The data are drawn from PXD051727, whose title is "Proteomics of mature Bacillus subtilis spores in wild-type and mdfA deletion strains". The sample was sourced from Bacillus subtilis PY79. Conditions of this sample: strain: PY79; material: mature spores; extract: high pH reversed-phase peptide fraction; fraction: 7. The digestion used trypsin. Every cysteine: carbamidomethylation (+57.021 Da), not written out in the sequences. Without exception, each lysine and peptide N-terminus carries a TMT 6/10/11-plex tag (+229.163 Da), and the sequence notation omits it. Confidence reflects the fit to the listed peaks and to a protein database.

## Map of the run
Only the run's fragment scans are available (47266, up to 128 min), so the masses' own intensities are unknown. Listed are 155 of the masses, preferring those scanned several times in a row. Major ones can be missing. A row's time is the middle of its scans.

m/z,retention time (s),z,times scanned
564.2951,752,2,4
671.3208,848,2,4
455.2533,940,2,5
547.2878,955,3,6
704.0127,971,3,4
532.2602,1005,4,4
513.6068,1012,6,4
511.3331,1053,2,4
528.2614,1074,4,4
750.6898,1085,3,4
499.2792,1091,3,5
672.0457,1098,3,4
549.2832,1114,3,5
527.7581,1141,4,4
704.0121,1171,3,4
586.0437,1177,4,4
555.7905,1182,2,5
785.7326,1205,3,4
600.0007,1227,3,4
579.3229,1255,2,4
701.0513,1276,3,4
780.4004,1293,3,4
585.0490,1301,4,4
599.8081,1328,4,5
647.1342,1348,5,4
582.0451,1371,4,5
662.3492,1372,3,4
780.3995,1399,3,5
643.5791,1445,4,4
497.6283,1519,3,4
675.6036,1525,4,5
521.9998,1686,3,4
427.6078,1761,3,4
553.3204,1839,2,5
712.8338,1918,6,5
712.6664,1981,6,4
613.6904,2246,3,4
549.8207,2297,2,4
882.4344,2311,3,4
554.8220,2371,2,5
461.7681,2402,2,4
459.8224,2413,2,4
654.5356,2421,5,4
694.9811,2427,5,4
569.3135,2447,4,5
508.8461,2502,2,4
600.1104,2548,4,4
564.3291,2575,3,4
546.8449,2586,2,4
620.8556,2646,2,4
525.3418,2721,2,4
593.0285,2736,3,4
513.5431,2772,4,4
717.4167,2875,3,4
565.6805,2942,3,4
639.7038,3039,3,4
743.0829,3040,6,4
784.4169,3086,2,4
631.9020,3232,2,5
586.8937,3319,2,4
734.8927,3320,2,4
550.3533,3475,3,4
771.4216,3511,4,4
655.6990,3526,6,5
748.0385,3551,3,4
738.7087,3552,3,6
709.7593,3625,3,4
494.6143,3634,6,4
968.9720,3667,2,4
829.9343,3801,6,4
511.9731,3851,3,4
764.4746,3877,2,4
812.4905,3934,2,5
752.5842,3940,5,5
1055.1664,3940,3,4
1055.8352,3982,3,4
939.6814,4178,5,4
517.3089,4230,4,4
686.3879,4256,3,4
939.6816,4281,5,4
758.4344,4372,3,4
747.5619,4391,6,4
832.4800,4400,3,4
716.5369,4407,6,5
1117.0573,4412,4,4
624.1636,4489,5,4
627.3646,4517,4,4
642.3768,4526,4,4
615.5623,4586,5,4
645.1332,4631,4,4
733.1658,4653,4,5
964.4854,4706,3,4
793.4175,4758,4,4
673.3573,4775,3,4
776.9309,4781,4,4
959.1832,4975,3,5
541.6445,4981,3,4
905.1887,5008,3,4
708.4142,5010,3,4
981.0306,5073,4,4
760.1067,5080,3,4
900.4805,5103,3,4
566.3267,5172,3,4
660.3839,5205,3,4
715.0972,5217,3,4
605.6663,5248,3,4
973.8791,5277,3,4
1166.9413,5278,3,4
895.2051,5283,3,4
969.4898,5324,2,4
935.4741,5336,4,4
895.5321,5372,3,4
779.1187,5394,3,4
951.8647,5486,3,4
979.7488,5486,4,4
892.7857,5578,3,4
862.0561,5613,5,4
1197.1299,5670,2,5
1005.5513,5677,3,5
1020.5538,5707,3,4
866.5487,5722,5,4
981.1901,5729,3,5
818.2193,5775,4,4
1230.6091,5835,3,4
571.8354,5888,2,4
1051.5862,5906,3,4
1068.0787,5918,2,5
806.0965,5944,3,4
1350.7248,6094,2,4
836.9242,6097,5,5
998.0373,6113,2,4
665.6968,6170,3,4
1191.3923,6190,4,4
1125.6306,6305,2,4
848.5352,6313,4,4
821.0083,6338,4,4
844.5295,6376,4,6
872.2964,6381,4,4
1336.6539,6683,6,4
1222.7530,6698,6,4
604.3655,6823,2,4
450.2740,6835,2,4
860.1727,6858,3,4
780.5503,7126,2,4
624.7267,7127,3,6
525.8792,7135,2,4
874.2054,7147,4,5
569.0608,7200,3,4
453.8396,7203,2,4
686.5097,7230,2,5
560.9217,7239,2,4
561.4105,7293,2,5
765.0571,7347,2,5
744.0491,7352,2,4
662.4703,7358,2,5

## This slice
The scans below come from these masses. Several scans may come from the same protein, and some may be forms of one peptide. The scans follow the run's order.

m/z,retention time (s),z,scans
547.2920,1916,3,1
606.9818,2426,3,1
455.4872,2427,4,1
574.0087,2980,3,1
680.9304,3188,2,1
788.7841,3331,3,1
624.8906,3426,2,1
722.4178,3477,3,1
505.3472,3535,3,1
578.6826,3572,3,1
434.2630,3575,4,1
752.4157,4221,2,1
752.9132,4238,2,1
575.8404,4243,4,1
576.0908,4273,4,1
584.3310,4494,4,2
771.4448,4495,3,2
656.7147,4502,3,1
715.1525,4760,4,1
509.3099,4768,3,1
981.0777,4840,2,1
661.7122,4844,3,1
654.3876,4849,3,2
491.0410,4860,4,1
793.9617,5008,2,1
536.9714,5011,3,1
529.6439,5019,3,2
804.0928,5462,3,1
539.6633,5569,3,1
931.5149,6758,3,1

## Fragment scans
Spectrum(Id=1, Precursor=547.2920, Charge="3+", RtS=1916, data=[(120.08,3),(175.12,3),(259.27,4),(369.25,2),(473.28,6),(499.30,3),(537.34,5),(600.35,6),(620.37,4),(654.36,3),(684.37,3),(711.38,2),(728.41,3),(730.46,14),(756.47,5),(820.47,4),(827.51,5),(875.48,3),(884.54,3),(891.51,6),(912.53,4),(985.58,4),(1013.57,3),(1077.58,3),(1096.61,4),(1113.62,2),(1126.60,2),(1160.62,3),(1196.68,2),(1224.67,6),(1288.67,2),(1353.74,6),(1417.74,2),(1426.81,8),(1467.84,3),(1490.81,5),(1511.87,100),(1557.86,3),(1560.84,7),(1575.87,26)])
First choice: RPAM(+15.99)FQTM(+15.99)QLR
Est. probability: 60%
Other contenders: none
From: Aspartate--tRNA(Asp/Asn) ligase (aspS, O32038), if the peptide is right
Interpreted peaks:
175.12 y1
1077.58 b7
499.30 y4-CH4SO
600.35 y5-CH4SO
728.41 y6-CH4SO
875.48 y7-CH4SO
537.34 b3-NH3
684.37 b4-NH3
912.53 b6-CH4SO
1013.57 b7-CH4SO
1288.67 b9-CH4SO
120.08 immonium F

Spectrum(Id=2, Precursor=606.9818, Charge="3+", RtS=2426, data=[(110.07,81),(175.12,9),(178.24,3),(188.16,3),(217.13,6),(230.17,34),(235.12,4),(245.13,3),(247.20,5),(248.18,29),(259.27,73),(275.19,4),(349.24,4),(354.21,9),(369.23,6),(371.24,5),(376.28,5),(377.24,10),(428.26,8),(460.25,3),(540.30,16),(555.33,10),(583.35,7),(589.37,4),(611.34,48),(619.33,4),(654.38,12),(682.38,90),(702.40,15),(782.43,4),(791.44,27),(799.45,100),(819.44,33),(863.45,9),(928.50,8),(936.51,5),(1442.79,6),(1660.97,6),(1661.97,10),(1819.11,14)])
First choice: FYAAHHPFTM(+15.99)PVR
Est. probability: 99%
Other contenders: none
From: Aspartate--tRNA(Asp/Asn) ligase (aspS, O32038)
Interpreted peaks:
175.12 y1
371.24 y3
619.33 y5
863.45 y7
377.24 b1
540.30 b2
611.34 b3
682.38 b4
819.44 b5
354.21 y3-NH3
555.33 y5-CH4SO
702.40 y6-CH4SO
799.45 y7-CH4SO
936.51 y8-CH4SO
349.24 a1
583.35 a3
654.38 a4
791.44 a5
217.13 internal-PF-CO
235.12 internal-HP
245.13 internal-PF
110.07 immonium H
230.17 whole tag

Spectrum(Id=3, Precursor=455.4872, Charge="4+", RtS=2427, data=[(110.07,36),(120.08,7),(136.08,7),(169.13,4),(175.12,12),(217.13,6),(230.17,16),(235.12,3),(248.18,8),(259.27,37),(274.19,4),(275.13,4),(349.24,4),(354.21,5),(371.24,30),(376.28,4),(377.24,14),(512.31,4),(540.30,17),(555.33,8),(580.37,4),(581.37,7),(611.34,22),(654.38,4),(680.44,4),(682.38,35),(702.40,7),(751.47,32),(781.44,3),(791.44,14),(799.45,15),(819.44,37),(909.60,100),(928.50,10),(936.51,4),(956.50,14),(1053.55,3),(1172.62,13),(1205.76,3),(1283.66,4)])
Same neutral mass as scan 2, in a different charge state and at about the same time. The peaks in common include that scan's b1, b2, b3, b4, b5, y1 and y3.
First choice: FYAAHHPFTM(+15.99)PVR
Est. probability: 99%
Other contenders: none
From: Aspartate--tRNA(Asp/Asn) ligase (aspS, O32038)
Interpreted peaks:
175.12 y1
274.19 y2
371.24 y3
377.24 b1
540.30 b2
611.34 b3
682.38 b4
819.44 b5
956.50 b6
1053.55 b7
354.21 y3-NH3
555.33 y5-CH4SO
702.40 y6-CH4SO
799.45 y7-CH4SO
936.51 y8-CH4SO
1283.66 b9-H2O
349.24 a1
512.31 a2
654.38 a4
791.44 a5
928.50 a6
235.12 internal-HP
275.13 internal-HH
110.07 immonium H
120.08 immonium F
136.08 immonium Y
230.17 whole tag

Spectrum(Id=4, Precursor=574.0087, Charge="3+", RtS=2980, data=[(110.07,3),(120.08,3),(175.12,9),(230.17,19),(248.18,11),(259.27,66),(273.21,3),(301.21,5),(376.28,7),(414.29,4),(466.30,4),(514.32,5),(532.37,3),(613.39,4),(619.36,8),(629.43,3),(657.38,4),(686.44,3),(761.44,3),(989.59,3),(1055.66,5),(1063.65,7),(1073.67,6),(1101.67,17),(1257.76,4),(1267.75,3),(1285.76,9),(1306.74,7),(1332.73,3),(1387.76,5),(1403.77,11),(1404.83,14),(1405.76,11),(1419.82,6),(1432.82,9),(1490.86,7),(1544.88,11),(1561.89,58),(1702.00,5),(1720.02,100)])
First choice: AINESKPSFIR
Est. probability: 99%
Other contenders: none
From: Carboxypeptidase 1 (ypwA, P50848)
Interpreted peaks:
175.12 y1
619.36 y5
1063.65 y7
1306.74 y9
1419.82 y10
301.21 b1
414.29 b2
657.38 b4
1101.67 b6
1285.76 b8
1432.82 b9
1267.75 b8-H2O
273.21 a1
1073.67 a6
1257.76 a8
1404.83 a9
1720.02 precursor
120.08 immonium F
230.17 whole tag

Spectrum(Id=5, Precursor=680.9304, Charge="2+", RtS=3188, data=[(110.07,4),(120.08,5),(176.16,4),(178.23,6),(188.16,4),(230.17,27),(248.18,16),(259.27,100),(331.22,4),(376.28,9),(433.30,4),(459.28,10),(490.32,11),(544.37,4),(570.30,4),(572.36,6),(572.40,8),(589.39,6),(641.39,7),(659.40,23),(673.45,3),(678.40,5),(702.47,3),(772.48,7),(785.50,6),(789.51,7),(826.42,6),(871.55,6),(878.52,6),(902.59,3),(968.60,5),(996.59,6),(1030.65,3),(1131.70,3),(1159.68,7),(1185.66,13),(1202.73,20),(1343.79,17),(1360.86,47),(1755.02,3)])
First choice: TQLSLVGGK
Est. probability: 99%
Other contenders: none
From: Rifampicin phosphotransferase (rph, O34309)
Interpreted peaks:
376.28 y1
433.30 y2
490.32 y3
589.39 y4
702.47 y5
789.51 y6
902.59 y7
1030.65 y8
331.22 b1
459.28 b2
572.36 b3
659.40 b4
772.48 b5
871.55 b6
641.39 b4-H2O
544.37 a3
1360.86 precursor
230.17 whole tag

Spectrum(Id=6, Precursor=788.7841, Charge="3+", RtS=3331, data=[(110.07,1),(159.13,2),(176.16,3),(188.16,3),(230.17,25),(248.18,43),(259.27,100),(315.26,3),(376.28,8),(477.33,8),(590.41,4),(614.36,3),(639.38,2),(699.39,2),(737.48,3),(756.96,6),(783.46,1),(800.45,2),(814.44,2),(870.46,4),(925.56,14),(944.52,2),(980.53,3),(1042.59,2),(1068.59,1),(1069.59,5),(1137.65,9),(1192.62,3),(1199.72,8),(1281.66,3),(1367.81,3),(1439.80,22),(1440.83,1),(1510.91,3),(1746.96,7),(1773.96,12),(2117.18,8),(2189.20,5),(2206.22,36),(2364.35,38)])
First choice: Q(-17.03)VTASGNKPDTSFITK
Est. probability: 30%
Other contenders: Q(-17.03)VTASGNKPDTSFLTK [30%]; QVTASGN(-17.03)KPDTSFITK [10%]
From: Carboxypeptidase 1 (ypwA, P50848), if the peptide is right
Interpreted peaks (best match):
376.28 y1
477.33 y2
590.41 y3
737.48 y4
925.56 y6
1137.65 y8
699.39 b5
870.46 b7
614.36 b8^2
1439.80 b10
814.44 b12^2
944.52 b14^2
2364.35 precursor
230.17 whole tag

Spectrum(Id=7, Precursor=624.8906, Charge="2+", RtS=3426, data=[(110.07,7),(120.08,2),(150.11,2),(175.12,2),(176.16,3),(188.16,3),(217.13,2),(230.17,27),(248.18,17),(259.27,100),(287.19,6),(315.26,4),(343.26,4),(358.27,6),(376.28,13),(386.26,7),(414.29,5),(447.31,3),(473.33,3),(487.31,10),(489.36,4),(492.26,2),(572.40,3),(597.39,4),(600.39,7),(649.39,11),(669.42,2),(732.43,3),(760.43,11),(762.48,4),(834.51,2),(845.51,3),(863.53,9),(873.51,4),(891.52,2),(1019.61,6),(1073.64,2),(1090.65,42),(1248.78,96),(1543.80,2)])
First choice: GVTICIK
Est. probability: 99%
Other contenders: none
From: Cryptic catabolic NAD-specific glutamate dehydrogenase GudB (gudB, P50735)
Interpreted peaks:
376.28 y1
489.36 y2
649.39 y3
762.48 y4
863.53 y5
287.19 b1
386.26 b2
487.31 b3
600.39 b4
760.43 b5
873.51 b6
845.51 y5-H2O
358.27 a2
572.40 a4
732.43 a5
1248.78 precursor
230.17 whole tag

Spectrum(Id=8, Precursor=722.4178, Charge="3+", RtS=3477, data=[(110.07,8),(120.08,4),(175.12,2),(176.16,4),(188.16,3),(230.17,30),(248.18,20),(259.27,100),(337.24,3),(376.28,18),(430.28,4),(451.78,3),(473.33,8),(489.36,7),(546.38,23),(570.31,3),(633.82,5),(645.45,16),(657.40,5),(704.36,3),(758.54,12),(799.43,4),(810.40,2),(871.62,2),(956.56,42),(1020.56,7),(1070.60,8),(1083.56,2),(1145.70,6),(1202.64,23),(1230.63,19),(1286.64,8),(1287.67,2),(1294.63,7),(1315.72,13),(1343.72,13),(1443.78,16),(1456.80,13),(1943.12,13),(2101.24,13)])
First choice: NKGM(+15.99)N(+0.98)NCILVGIK
Est. probability: 75%
Other contenders: N(+0.98)KGM(+15.99)NNCILVGIK [20%]
Same sequence; the site is what is uncertain.
From: Bifunctional protein PyrR (pyrR, P39765)
Interpreted peaks (best match):
376.28 y1
489.36 y2
546.38 y3
645.45 y4
758.54 y5
871.62 y6
1145.70 y8
1020.56 b5
1294.63 b7
704.36 b8^2
956.56 b5-CH4SO
1070.60 b6-CH4SO
1230.63 b7-CH4SO
1343.72 b8-CH4SO
1456.80 b9-CH4SO
230.17 whole tag

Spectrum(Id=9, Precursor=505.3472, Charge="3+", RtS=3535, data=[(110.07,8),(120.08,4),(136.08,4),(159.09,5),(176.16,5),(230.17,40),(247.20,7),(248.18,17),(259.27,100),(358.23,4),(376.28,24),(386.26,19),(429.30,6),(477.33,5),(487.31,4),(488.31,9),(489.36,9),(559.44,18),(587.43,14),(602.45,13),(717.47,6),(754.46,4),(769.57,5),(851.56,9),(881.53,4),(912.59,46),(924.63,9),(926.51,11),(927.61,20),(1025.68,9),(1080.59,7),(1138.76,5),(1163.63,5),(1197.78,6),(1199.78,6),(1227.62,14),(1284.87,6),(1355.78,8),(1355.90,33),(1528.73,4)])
First choice: KPLDIIK
Est. probability: 99%
Other contenders: none
From: Carboxypeptidase 1 (ypwA, P50848)
Interpreted peaks:
376.28 y1
489.36 y2
602.45 y3
717.47 y4
927.61 y6
587.43 b1
912.59 b4
1025.68 b5
1138.76 b6
559.44 a1
769.57 a3
230.17 whole tag

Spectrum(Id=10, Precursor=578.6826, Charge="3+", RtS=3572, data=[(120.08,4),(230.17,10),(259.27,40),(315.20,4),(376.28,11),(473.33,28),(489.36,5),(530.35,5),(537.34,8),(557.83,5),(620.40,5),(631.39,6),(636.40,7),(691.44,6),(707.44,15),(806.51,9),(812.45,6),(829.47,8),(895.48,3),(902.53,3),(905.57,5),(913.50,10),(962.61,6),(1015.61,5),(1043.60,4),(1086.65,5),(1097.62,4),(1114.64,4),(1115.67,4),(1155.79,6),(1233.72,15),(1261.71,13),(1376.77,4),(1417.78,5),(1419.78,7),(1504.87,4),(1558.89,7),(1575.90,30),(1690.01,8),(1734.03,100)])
First choice: TNLRDTIAFPK
Est. probability: 99%
Other contenders: none
From: Aspartate--tRNA(Asp/Asn) ligase (aspS, O32038)
Interpreted peaks:
376.28 y1
473.33 y2
620.40 y3
691.44 y4
905.57 y6
829.47 b5
1043.60 b7
1114.64 b8
557.83 b8^2
1261.71 b9
812.45 b5-NH3
913.50 b6-NH3
1097.62 b8-NH3
530.35 a3
1015.61 a7
1086.65 a8
1233.72 a9
1734.03 precursor
120.08 immonium F
230.17 whole tag
Probable co-eluting peptide: GLHVAVVGATGAVGQQM(+15.99)LK, 4+, precursor 578.34. Ions: y2 489.36, b3 537.34, b4 636.40, b5 707.44, b6 806.51, b8 962.61

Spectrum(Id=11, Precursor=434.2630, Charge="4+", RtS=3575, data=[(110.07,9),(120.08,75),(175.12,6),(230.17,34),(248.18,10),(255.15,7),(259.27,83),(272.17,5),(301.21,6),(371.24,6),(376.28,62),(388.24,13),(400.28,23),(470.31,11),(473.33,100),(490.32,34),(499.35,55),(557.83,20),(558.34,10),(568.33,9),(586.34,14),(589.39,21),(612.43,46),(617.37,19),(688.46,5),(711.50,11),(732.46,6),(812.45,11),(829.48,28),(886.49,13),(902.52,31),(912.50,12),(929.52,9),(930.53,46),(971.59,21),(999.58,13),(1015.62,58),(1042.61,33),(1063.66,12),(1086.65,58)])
Same neutral mass as scan 10, at another charge and at about the same time. Recurring here: scan 10's b5, b8^2, y1 and y2.
First choice: TNLRDTIAFPK
Est. probability: 99%
Other contenders: none
From: Aspartate--tRNA(Asp/Asn) ligase (aspS, O32038)
Interpreted peaks:
376.28 y1
473.33 y2
558.34 b3
829.48 b5
930.53 b6
557.83 b8^2
812.45 b5-NH3
902.52 a6
120.08 immonium F
230.17 whole tag

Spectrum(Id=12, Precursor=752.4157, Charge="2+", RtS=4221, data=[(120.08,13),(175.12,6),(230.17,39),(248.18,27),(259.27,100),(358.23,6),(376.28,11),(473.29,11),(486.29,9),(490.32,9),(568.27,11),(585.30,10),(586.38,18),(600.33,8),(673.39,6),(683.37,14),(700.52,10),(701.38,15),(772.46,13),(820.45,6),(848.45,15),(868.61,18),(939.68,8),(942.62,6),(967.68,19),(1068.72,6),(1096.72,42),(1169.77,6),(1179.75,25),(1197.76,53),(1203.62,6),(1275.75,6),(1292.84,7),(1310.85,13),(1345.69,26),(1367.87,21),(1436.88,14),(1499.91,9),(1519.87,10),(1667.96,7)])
First choice: ATALWFPPSER
Est. probability: 90%
Other contenders: none
From: Uncharacterized transporter YybO (yybO, P37489)
Interpreted peaks:
175.12 y1
585.30 y5
1203.62 y10
473.29 b3
586.38 b4
772.46 b5
568.27 y5-NH3
120.08 immonium F
230.17 whole tag

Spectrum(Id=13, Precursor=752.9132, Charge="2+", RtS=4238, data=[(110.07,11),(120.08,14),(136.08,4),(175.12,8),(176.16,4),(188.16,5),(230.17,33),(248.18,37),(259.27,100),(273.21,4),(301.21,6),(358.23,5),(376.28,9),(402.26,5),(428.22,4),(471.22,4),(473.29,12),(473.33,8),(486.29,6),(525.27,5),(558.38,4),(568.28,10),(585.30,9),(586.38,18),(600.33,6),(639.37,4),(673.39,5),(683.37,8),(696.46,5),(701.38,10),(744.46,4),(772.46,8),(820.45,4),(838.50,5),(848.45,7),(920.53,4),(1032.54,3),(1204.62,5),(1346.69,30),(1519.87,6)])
First choice: ATALWFPPSER isolated at M+1
Est. probability: 99%
Other contenders: none
From: Uncharacterized transporter YybO (yybO, P37489)
Interpreted peaks:
175.12 y1
585.30 y5
301.21 b1
402.26 b2
473.29 b3
586.38 b4
772.46 b5
471.22 y4-NH3
568.28 y5-NH3
273.21 a1
558.38 a4
744.46 a5
120.08 immonium F
230.17 whole tag

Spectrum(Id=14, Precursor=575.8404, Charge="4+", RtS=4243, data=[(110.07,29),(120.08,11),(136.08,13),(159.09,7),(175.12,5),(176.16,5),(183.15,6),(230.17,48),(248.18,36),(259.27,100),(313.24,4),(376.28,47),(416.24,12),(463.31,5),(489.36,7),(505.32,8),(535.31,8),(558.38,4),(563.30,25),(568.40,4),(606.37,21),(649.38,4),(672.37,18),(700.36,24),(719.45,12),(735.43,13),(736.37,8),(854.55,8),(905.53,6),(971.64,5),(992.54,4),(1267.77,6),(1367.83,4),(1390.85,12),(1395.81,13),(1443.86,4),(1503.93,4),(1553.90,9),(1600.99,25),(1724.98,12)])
First choice: GEFHPIKQWLTEK
Est. probability: 99%
Other contenders: none
From: Carboxypeptidase 1 (ypwA, P50848)
Interpreted peaks:
376.28 y1
505.32 y2
606.37 y3
719.45 y4
905.53 y5
1390.85 y7
1503.93 y8
1600.99 y9
416.24 b2
563.30 b3
700.36 b4
1267.77 b7
1395.81 b8
535.31 a3
672.37 a4
1367.83 a8
568.40 internal-PIK
110.07 immonium H
120.08 immonium F
159.09 immonium W
230.17 whole tag

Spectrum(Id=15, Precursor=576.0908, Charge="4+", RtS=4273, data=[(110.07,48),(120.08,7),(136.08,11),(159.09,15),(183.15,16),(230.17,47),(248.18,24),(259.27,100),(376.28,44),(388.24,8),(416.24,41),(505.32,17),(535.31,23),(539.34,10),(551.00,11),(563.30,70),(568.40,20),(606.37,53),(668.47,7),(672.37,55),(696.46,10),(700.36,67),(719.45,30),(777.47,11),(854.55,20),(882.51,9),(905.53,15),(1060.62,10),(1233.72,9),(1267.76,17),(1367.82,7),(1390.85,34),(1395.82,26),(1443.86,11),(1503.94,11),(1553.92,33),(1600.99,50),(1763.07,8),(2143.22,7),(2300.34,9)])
First choice: GEFHPIKQWLTEK isolated at M+1
Est. probability: 99%
Other contenders: none
From: Carboxypeptidase 1 (ypwA, P50848)
Interpreted peaks:
376.28 y1
505.32 y2
606.37 y3
719.45 y4
905.53 y5
1390.85 y7
1503.94 y8
1600.99 y9
416.24 b2
563.30 b3
700.36 b4
1267.76 b7
1395.82 b8
388.24 a2
535.31 a3
672.37 a4
1367.82 a8
2300.34 precursor
568.40 internal-PIK
696.46 internal-PIKQ
110.07 immonium H
120.08 immonium F
159.09 immonium W
230.17 whole tag

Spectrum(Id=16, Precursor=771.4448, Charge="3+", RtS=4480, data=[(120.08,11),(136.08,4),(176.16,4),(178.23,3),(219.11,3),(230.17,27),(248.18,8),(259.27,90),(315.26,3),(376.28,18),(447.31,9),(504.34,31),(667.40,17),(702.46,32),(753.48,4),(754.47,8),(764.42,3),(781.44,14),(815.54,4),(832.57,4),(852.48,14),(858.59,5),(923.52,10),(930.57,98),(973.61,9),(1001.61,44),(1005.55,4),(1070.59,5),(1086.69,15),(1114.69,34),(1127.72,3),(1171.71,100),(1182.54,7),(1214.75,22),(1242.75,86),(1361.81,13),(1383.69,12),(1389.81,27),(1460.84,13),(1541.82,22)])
First choice: KDIDALGAFAANYGAK
Est. probability: 99%
Other contenders: none
From: Aspartate--tRNA(Asp/Asn) ligase (aspS, O32038)
Interpreted peaks:
376.28 y1
447.31 y2
504.34 y3
667.40 y4
781.44 y5
852.48 y6
923.52 y7
1070.59 y8
702.46 b2
815.54 b3
930.57 b4
1001.61 b5
1114.69 b6
1171.71 b7
1242.75 b8
1389.81 b9
1460.84 b10
764.42 y5-NH3
973.61 a5
1086.69 a6
1214.75 a8
1361.81 a9
219.11 internal-AF
120.08 immonium F
136.08 immonium Y
230.17 whole tag

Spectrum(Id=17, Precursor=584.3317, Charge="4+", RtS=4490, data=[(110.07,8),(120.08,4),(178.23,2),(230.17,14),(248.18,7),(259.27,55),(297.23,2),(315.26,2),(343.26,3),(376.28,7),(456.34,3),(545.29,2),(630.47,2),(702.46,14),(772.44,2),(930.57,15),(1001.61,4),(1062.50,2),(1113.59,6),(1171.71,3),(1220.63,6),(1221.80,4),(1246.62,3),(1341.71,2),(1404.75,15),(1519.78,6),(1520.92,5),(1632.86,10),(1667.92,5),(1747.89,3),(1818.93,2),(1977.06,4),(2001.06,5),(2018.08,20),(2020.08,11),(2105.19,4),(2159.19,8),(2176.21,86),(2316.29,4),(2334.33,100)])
First choice: not identified

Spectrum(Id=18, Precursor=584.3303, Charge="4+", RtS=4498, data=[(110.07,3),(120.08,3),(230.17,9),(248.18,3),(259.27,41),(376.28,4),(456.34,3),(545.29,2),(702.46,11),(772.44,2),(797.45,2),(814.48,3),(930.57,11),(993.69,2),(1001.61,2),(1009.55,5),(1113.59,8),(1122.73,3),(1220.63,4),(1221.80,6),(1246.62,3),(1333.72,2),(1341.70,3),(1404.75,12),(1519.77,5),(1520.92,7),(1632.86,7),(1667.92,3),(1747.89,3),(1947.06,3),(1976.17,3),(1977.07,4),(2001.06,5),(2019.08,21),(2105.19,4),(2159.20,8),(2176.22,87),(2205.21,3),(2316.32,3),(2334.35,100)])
First choice: no confident match

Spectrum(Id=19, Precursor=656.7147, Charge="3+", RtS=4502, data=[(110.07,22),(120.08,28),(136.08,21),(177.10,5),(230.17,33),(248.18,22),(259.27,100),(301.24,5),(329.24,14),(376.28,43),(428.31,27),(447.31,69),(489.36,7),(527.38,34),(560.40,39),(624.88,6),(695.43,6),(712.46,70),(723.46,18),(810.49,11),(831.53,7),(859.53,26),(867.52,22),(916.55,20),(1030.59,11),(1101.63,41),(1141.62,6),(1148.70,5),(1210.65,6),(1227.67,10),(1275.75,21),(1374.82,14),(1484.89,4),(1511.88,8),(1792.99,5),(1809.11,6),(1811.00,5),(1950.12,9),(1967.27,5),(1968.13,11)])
First choice: VVVQGFGNAGSYLAK
Est. probability: 99%
Other contenders: none
From: Cryptic catabolic NAD-specific glutamate dehydrogenase GudB (gudB, P50735)
Interpreted peaks:
376.28 y1
447.31 y2
560.40 y3
723.46 y4
810.49 y5
867.52 y6
329.24 b1
428.31 b2
527.38 b3
712.46 b5
859.53 b6
916.55 b7
1030.59 b8
1101.63 b9
695.43 b5-NH3
1141.62 b10-NH3
1227.67 b11-H2O
301.24 a1
831.53 a6
1968.13 precursor
120.08 immonium F
136.08 immonium Y
230.17 whole tag

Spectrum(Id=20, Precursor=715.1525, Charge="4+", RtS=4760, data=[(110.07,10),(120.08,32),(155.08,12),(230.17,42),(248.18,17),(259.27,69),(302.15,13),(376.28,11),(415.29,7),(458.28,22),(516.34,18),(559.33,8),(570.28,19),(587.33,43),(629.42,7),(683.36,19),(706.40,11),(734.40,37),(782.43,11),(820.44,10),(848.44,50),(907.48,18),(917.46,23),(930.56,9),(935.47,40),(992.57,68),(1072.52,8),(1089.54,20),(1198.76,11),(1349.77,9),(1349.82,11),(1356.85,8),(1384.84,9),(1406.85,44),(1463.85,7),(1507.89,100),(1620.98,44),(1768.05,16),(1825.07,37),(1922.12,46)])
First choice: IDEFNSPGFITGKPLVLGGSHGR isolated at M+1
Est. probability: 99%
Other contenders: none
From: Cryptic catabolic NAD-specific glutamate dehydrogenase GudB (gudB, P50735)
Interpreted peaks:
570.28 y6
683.36 y7
782.43 y8
992.57 y10
1349.82 y11
1406.85 y12
1507.89 y13
1620.98 y14
1768.05 y15
1825.07 y16
1922.12 y17
458.28 b2
587.33 b3
734.40 b4
848.44 b5
935.47 b6
1089.54 b8
917.46 b6-H2O
1072.52 b8-NH3
559.33 a3
706.40 a4
820.44 a5
907.48 a6
155.08 internal-PG
302.15 internal-PGF
415.29 internal-GK
516.34 internal-TGK
629.42 internal-ITGK
110.07 immonium H
120.08 immonium F
230.17 whole tag

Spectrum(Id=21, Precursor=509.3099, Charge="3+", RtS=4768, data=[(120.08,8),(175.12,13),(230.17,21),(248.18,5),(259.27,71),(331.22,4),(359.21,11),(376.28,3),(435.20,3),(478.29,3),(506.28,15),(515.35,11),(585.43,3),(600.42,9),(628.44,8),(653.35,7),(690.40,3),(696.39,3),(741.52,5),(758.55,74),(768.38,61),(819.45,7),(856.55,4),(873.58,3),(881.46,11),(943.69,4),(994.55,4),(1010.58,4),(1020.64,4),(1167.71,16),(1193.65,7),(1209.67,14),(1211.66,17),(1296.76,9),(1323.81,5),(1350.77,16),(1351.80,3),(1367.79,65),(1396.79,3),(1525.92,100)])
First choice: EFFDLLKR
Est. probability: 99%
Other contenders: none
From: Carboxypeptidase 1 (ypwA, P50848)
Interpreted peaks:
175.12 y1
758.55 y4
873.58 y5
1020.64 y6
1167.71 y7
359.21 b1
506.28 b2
653.35 b3
768.38 b4
881.46 b5
994.55 b6
1351.80 b7
515.35 y2-NH3
628.44 y3-NH3
741.52 y4-NH3
856.55 y5-NH3
331.22 a1
478.29 a2
1323.81 a7
1525.92 precursor
120.08 immonium F
230.17 whole tag

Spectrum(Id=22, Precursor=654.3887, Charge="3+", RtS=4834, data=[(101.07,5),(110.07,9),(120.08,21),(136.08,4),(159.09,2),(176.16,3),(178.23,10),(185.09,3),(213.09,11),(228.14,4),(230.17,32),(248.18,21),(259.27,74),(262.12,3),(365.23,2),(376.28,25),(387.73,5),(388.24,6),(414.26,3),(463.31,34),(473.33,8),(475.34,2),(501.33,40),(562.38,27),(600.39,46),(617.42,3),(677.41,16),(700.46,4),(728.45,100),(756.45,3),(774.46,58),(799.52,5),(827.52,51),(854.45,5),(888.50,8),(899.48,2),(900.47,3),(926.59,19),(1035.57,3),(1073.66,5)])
First choice: TGIVQVVFNPDVSK
Est. probability: 99%
Other contenders: none
From: Aspartate--tRNA(Asp/Asn) ligase (aspS, O32038)
Interpreted peaks:
376.28 y1
463.31 y2
562.38 y3
677.41 y4
774.46 y5
387.73 y5^2
888.50 y6
1035.57 y7
388.24 b2
501.33 b3
600.39 b4
728.45 b5
827.52 b6
926.59 b7
1073.66 b8
756.45 y5-H2O
473.33 a3
700.46 a5
799.52 a6
185.09 internal-PD-CO
213.09 internal-PD
228.14 internal-VQ
262.12 internal-FN
101.07 immonium Q
120.08 immonium F
230.17 whole tag

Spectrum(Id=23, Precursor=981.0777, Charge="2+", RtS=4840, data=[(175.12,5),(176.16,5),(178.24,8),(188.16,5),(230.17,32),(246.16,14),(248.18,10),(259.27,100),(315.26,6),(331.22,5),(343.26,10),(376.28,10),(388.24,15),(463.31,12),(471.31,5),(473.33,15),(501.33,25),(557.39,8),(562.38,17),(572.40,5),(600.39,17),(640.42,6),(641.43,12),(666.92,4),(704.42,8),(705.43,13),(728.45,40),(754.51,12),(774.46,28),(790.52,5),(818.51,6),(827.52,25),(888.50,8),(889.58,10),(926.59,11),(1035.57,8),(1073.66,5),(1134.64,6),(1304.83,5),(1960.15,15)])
Same neutral mass as scan 22, in a different charge state and at about the same time. Recurring here: scan 22's b7, b8, y1, y2, y3, y5, y6 and y7.
First choice: TGIVQVVFNPDVSK
Est. probability: 99%
Other contenders: none
From: Aspartate--tRNA(Asp/Asn) ligase (aspS, O32038)
Interpreted peaks:
376.28 y1
463.31 y2
562.38 y3
774.46 y5
888.50 y6
1035.57 y7
1134.64 y8
331.22 b1
388.24 b2
501.33 b3
600.39 b4
728.45 b5
827.52 b6
926.59 b7
1073.66 b8
473.33 a3
572.40 a4
230.17 whole tag

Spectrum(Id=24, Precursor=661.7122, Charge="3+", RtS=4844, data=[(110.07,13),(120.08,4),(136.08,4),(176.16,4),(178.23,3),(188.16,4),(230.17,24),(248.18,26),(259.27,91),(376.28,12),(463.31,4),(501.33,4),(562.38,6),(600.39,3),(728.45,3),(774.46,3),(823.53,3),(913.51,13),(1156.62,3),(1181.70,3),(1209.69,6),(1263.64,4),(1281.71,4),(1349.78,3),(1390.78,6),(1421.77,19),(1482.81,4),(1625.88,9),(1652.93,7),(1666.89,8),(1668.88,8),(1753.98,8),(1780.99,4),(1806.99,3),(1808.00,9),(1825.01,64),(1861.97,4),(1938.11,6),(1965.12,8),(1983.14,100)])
First choice: no peptide assigned

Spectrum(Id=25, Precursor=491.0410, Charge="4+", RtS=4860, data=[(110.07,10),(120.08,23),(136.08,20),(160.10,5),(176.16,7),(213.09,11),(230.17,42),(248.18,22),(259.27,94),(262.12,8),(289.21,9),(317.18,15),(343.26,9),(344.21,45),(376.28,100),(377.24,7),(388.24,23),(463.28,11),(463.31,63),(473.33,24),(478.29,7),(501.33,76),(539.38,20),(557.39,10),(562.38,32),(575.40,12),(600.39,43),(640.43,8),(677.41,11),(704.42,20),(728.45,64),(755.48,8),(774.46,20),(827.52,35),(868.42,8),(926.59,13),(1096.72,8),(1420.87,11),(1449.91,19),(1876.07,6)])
Same neutral mass as scan 23, at another charge and at about the same time. The peaks in common include that scan's b4, b5, b6, b7, y1, y2, y3 and y5.
First choice: TGIVQVVFNPDVSK
Est. probability: 99%
Other contenders: none
From: Aspartate--tRNA(Asp/Asn) ligase (aspS, O32038)
Interpreted peaks:
376.28 y1
463.31 y2
562.38 y3
677.41 y4
774.46 y5
388.24 b2
501.33 b3
600.39 b4
728.45 b5
827.52 b6
926.59 b7
473.33 a3
213.09 internal-PD
262.12 internal-FN
120.08 immonium F
230.17 whole tag

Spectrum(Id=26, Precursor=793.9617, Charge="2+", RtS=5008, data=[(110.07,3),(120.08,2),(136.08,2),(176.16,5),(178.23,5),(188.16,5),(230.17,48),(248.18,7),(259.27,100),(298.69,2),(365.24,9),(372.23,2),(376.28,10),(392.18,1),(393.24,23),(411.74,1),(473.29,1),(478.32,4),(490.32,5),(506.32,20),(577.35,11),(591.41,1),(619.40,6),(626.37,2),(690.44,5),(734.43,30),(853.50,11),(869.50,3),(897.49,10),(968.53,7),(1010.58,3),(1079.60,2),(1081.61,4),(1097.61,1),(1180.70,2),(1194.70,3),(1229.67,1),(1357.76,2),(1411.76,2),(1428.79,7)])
First choice: YLIDYLSNK
Est. probability: 99%
Other contenders: none
From: Carboxypeptidase 1 (ypwA, P50848)
Interpreted peaks:
376.28 y1
490.32 y2
577.35 y3
690.44 y4
853.50 y5
968.53 y6
1081.61 y7
1194.70 y8
393.24 b1
506.32 b2
619.40 b3
734.43 b4
897.49 b5
1010.58 b6
1097.61 b7
473.29 y2-NH3
1079.60 b7-H2O
365.24 a1
478.32 a2
591.41 a3
869.50 a5
392.18 internal-IDY
136.08 immonium Y
230.17 whole tag

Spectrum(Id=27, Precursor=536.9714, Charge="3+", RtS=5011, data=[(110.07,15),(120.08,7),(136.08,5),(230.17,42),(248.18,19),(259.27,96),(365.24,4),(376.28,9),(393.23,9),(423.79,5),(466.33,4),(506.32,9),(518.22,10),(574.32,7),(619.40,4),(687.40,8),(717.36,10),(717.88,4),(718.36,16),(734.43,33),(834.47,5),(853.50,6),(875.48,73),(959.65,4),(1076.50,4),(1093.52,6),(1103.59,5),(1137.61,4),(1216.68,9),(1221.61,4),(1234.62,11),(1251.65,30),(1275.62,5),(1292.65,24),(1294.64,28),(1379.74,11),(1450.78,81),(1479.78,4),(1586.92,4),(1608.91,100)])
First choice: YLIDYLSNK with a sodium ion in place of a proton (+21.982 Da); the site is not settled
Est. probability: 40%
Other contenders: none
From: Carboxypeptidase 1 (ypwA, P50848), if the peptide is right
Interpreted peaks:
376.28 y1
853.50 y5
1103.59 y7
1216.68 y8
393.23 b1
506.32 b2
619.40 b3
365.24 a1
1608.91 precursor
136.08 immonium Y
230.17 whole tag

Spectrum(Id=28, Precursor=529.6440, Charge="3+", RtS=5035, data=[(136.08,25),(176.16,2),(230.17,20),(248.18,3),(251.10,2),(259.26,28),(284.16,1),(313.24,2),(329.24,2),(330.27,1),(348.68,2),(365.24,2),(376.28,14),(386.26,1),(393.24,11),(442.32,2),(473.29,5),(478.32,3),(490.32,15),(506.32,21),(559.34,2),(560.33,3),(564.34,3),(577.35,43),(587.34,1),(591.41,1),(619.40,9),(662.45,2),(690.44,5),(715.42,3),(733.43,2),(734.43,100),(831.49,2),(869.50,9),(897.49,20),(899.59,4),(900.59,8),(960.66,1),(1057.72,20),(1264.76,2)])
Same neutral mass as scan 26, in a different charge state and at about the same time. Shared peaks include that scan's b2, b3, b4, b5, y1, y2, y3 and y4.
First choice: YLIDYLSNK
Est. probability: 99%
Other contenders: none
From: Carboxypeptidase 1 (ypwA, P50848)
Interpreted peaks:
376.28 y1
490.32 y2
577.35 y3
690.44 y4
393.24 b1
506.32 b2
619.40 b3
734.43 b4
897.49 b5
473.29 y2-NH3
559.34 y3-H2O
560.33 y3-NH3
365.24 a1
478.32 a2
591.41 a3
869.50 a5
136.08 immonium Y
230.17 whole tag

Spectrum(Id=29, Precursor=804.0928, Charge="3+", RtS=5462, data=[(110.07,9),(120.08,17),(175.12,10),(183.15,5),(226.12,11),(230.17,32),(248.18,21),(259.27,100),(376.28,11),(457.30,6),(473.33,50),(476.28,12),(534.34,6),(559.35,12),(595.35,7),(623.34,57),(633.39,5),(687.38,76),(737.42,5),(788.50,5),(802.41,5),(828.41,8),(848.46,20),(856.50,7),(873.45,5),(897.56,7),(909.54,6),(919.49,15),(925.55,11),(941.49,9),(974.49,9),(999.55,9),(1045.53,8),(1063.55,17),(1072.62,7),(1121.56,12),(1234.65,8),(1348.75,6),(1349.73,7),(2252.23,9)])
First choice: M(+15.99)VFPQASGILFTADPITSNR
Est. probability: 99%
Other contenders: none
From: Rifampicin phosphotransferase (rph, O34309)
Interpreted peaks:
175.12 y1
687.38 y6
802.41 y7
873.45 y8
974.49 y9
1121.56 y10
1234.65 y11
476.28 b2
623.34 b3
848.46 b5
919.49 b6
1063.55 b8
559.35 b3-CH4SO
999.55 b8-CH4SO
1045.53 b8-H2O
595.35 a3
226.12 internal-PQ
120.08 immonium F
230.17 whole tag

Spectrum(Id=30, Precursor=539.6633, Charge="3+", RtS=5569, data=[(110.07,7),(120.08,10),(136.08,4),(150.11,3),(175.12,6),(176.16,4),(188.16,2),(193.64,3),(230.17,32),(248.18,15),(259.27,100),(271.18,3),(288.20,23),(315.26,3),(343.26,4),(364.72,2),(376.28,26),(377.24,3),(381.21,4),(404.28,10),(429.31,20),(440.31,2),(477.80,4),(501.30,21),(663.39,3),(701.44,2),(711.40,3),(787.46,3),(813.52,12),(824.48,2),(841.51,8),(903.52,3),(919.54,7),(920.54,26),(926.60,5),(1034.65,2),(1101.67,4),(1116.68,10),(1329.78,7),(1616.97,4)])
First choice: RDLGGLIFIDLR
Est. probability: 99%
Other contenders: none
From: Aspartate--tRNA(Asp/Asn) ligase (aspS, O32038)
Interpreted peaks:
175.12 y1
288.20 y2
663.39 y5
1116.68 y10
193.64 b1^2
501.30 b2
364.72 b5^2
841.51 b6
477.80 b7^2
1101.67 b8
1329.78 b10
271.18 y2-NH3
711.40 b5-NH3
824.48 b6-NH3
813.52 a6
1616.97 precursor
120.08 immonium F
230.17 whole tag

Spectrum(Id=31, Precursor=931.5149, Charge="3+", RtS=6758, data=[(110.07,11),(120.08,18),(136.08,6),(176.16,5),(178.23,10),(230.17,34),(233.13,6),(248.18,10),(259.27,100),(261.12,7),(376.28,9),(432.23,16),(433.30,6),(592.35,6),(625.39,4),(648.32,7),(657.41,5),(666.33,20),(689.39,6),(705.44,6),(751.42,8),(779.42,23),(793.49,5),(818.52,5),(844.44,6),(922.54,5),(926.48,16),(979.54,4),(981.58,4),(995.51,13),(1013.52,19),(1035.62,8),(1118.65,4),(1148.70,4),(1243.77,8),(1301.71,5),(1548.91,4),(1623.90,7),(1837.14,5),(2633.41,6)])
First choice: SDFSLFSPYLEQLIEFNKR isolated at M+1
Est. probability: 90%
Other contenders: none
From: Carboxypeptidase 1 (ypwA, P50848)
Interpreted peaks:
793.49 y4
922.54 y5
1035.62 y6
1148.70 y7
432.23 b2
666.33 b4
779.42 b5
926.48 b6
1013.52 b7
648.32 b4-H2O
995.51 b7-H2O
751.42 a5
120.08 immonium F
136.08 immonium Y
230.17 whole tag

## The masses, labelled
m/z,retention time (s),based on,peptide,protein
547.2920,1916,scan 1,RPAM(+15.99)FQTM(+15.99)QLR (uncertain),"aspS, if the peptide is right"
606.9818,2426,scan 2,FYAAHHPFTM(+15.99)PVR,aspS
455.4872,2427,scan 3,FYAAHHPFTM(+15.99)PVR,aspS
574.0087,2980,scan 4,AINESKPSFIR,ypwA
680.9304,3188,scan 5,TQLSLVGGK,rph
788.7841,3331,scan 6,Q(-17.03)VTASGNKPDTSFITK (only a guess),"ypwA, if the peptide is right"
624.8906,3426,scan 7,GVTICIK,gudB
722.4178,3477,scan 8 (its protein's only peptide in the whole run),NKGM(+15.99)N(+0.98)NCILVGIK (site uncertain),pyrR (rests on one peptide)
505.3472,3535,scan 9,KPLDIIK,ypwA
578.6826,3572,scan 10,TNLRDTIAFPK,aspS
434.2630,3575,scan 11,TNLRDTIAFPK,aspS
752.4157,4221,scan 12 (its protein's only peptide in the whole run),ATALWFPPSER,yybO (rests on one peptide)
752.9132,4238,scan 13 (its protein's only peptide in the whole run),ATALWFPPSER isolated at M+1,yybO (rests on one peptide)
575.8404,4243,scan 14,GEFHPIKQWLTEK,ypwA
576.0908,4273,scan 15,GEFHPIKQWLTEK isolated at M+1,ypwA
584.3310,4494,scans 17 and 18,unassigned,-
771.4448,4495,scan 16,KDIDALGAFAANYGAK,aspS
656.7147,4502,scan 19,VVVQGFGNAGSYLAK,gudB
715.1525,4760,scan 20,IDEFNSPGFITGKPLVLGGSHGR isolated at M+1,gudB
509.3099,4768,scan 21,EFFDLLKR,ypwA
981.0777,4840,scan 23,TGIVQVVFNPDVSK,aspS
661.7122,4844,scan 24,unassigned,-
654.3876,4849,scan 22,TGIVQVVFNPDVSK,aspS
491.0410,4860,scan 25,TGIVQVVFNPDVSK,aspS
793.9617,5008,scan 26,YLIDYLSNK,ypwA
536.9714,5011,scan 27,"YLIDYLSNK and a sodium ion in place of a proton (+21.982 Da), position not fixed by the fragments (only a guess)","ypwA, if the peptide is right"
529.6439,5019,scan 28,YLIDYLSNK,ypwA
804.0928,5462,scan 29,M(+15.99)VFPQASGILFTADPITSNR,rph
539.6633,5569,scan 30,RDLGGLIFIDLR,aspS
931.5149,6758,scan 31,SDFSLFSPYLEQLIEFNKR isolated at M+1,ypwA

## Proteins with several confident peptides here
- Scans 2, 3, 10, 11, 16, 22, 23, 25 and 30: 5 peptides of Aspartate--tRNA(Asp/Asn) ligase (aspS, O32038). These scans cover residues 30-41, 44-57, 339-354, 447-459 and 549-559 of its 592 residues. Scan 1 may belong here too.
- Scans 4, 9, 14, 15, 21, 26, 28 and 31: 6 peptides of Carboxypeptidase 1 (ypwA, P50848). These scans cover residues 9-16, 124-142, 338-348, 448-460, 469-475 and 486-494 of its 501 residues. Scans 6 and 27 may belong here too.
- Scans 5 and 29: 2 peptides of Rifampicin phosphotransferase (rph, O34309). These scans cover residues 14-22 and 184-203 of its 866 residues.
- Scans 7, 19 and 20: 3 peptides of Cryptic catabolic NAD-specific glutamate dehydrogenase GudB (gudB, P50735). These scans cover residues 177-199, 206-212 and 227-241 of its 427 residues.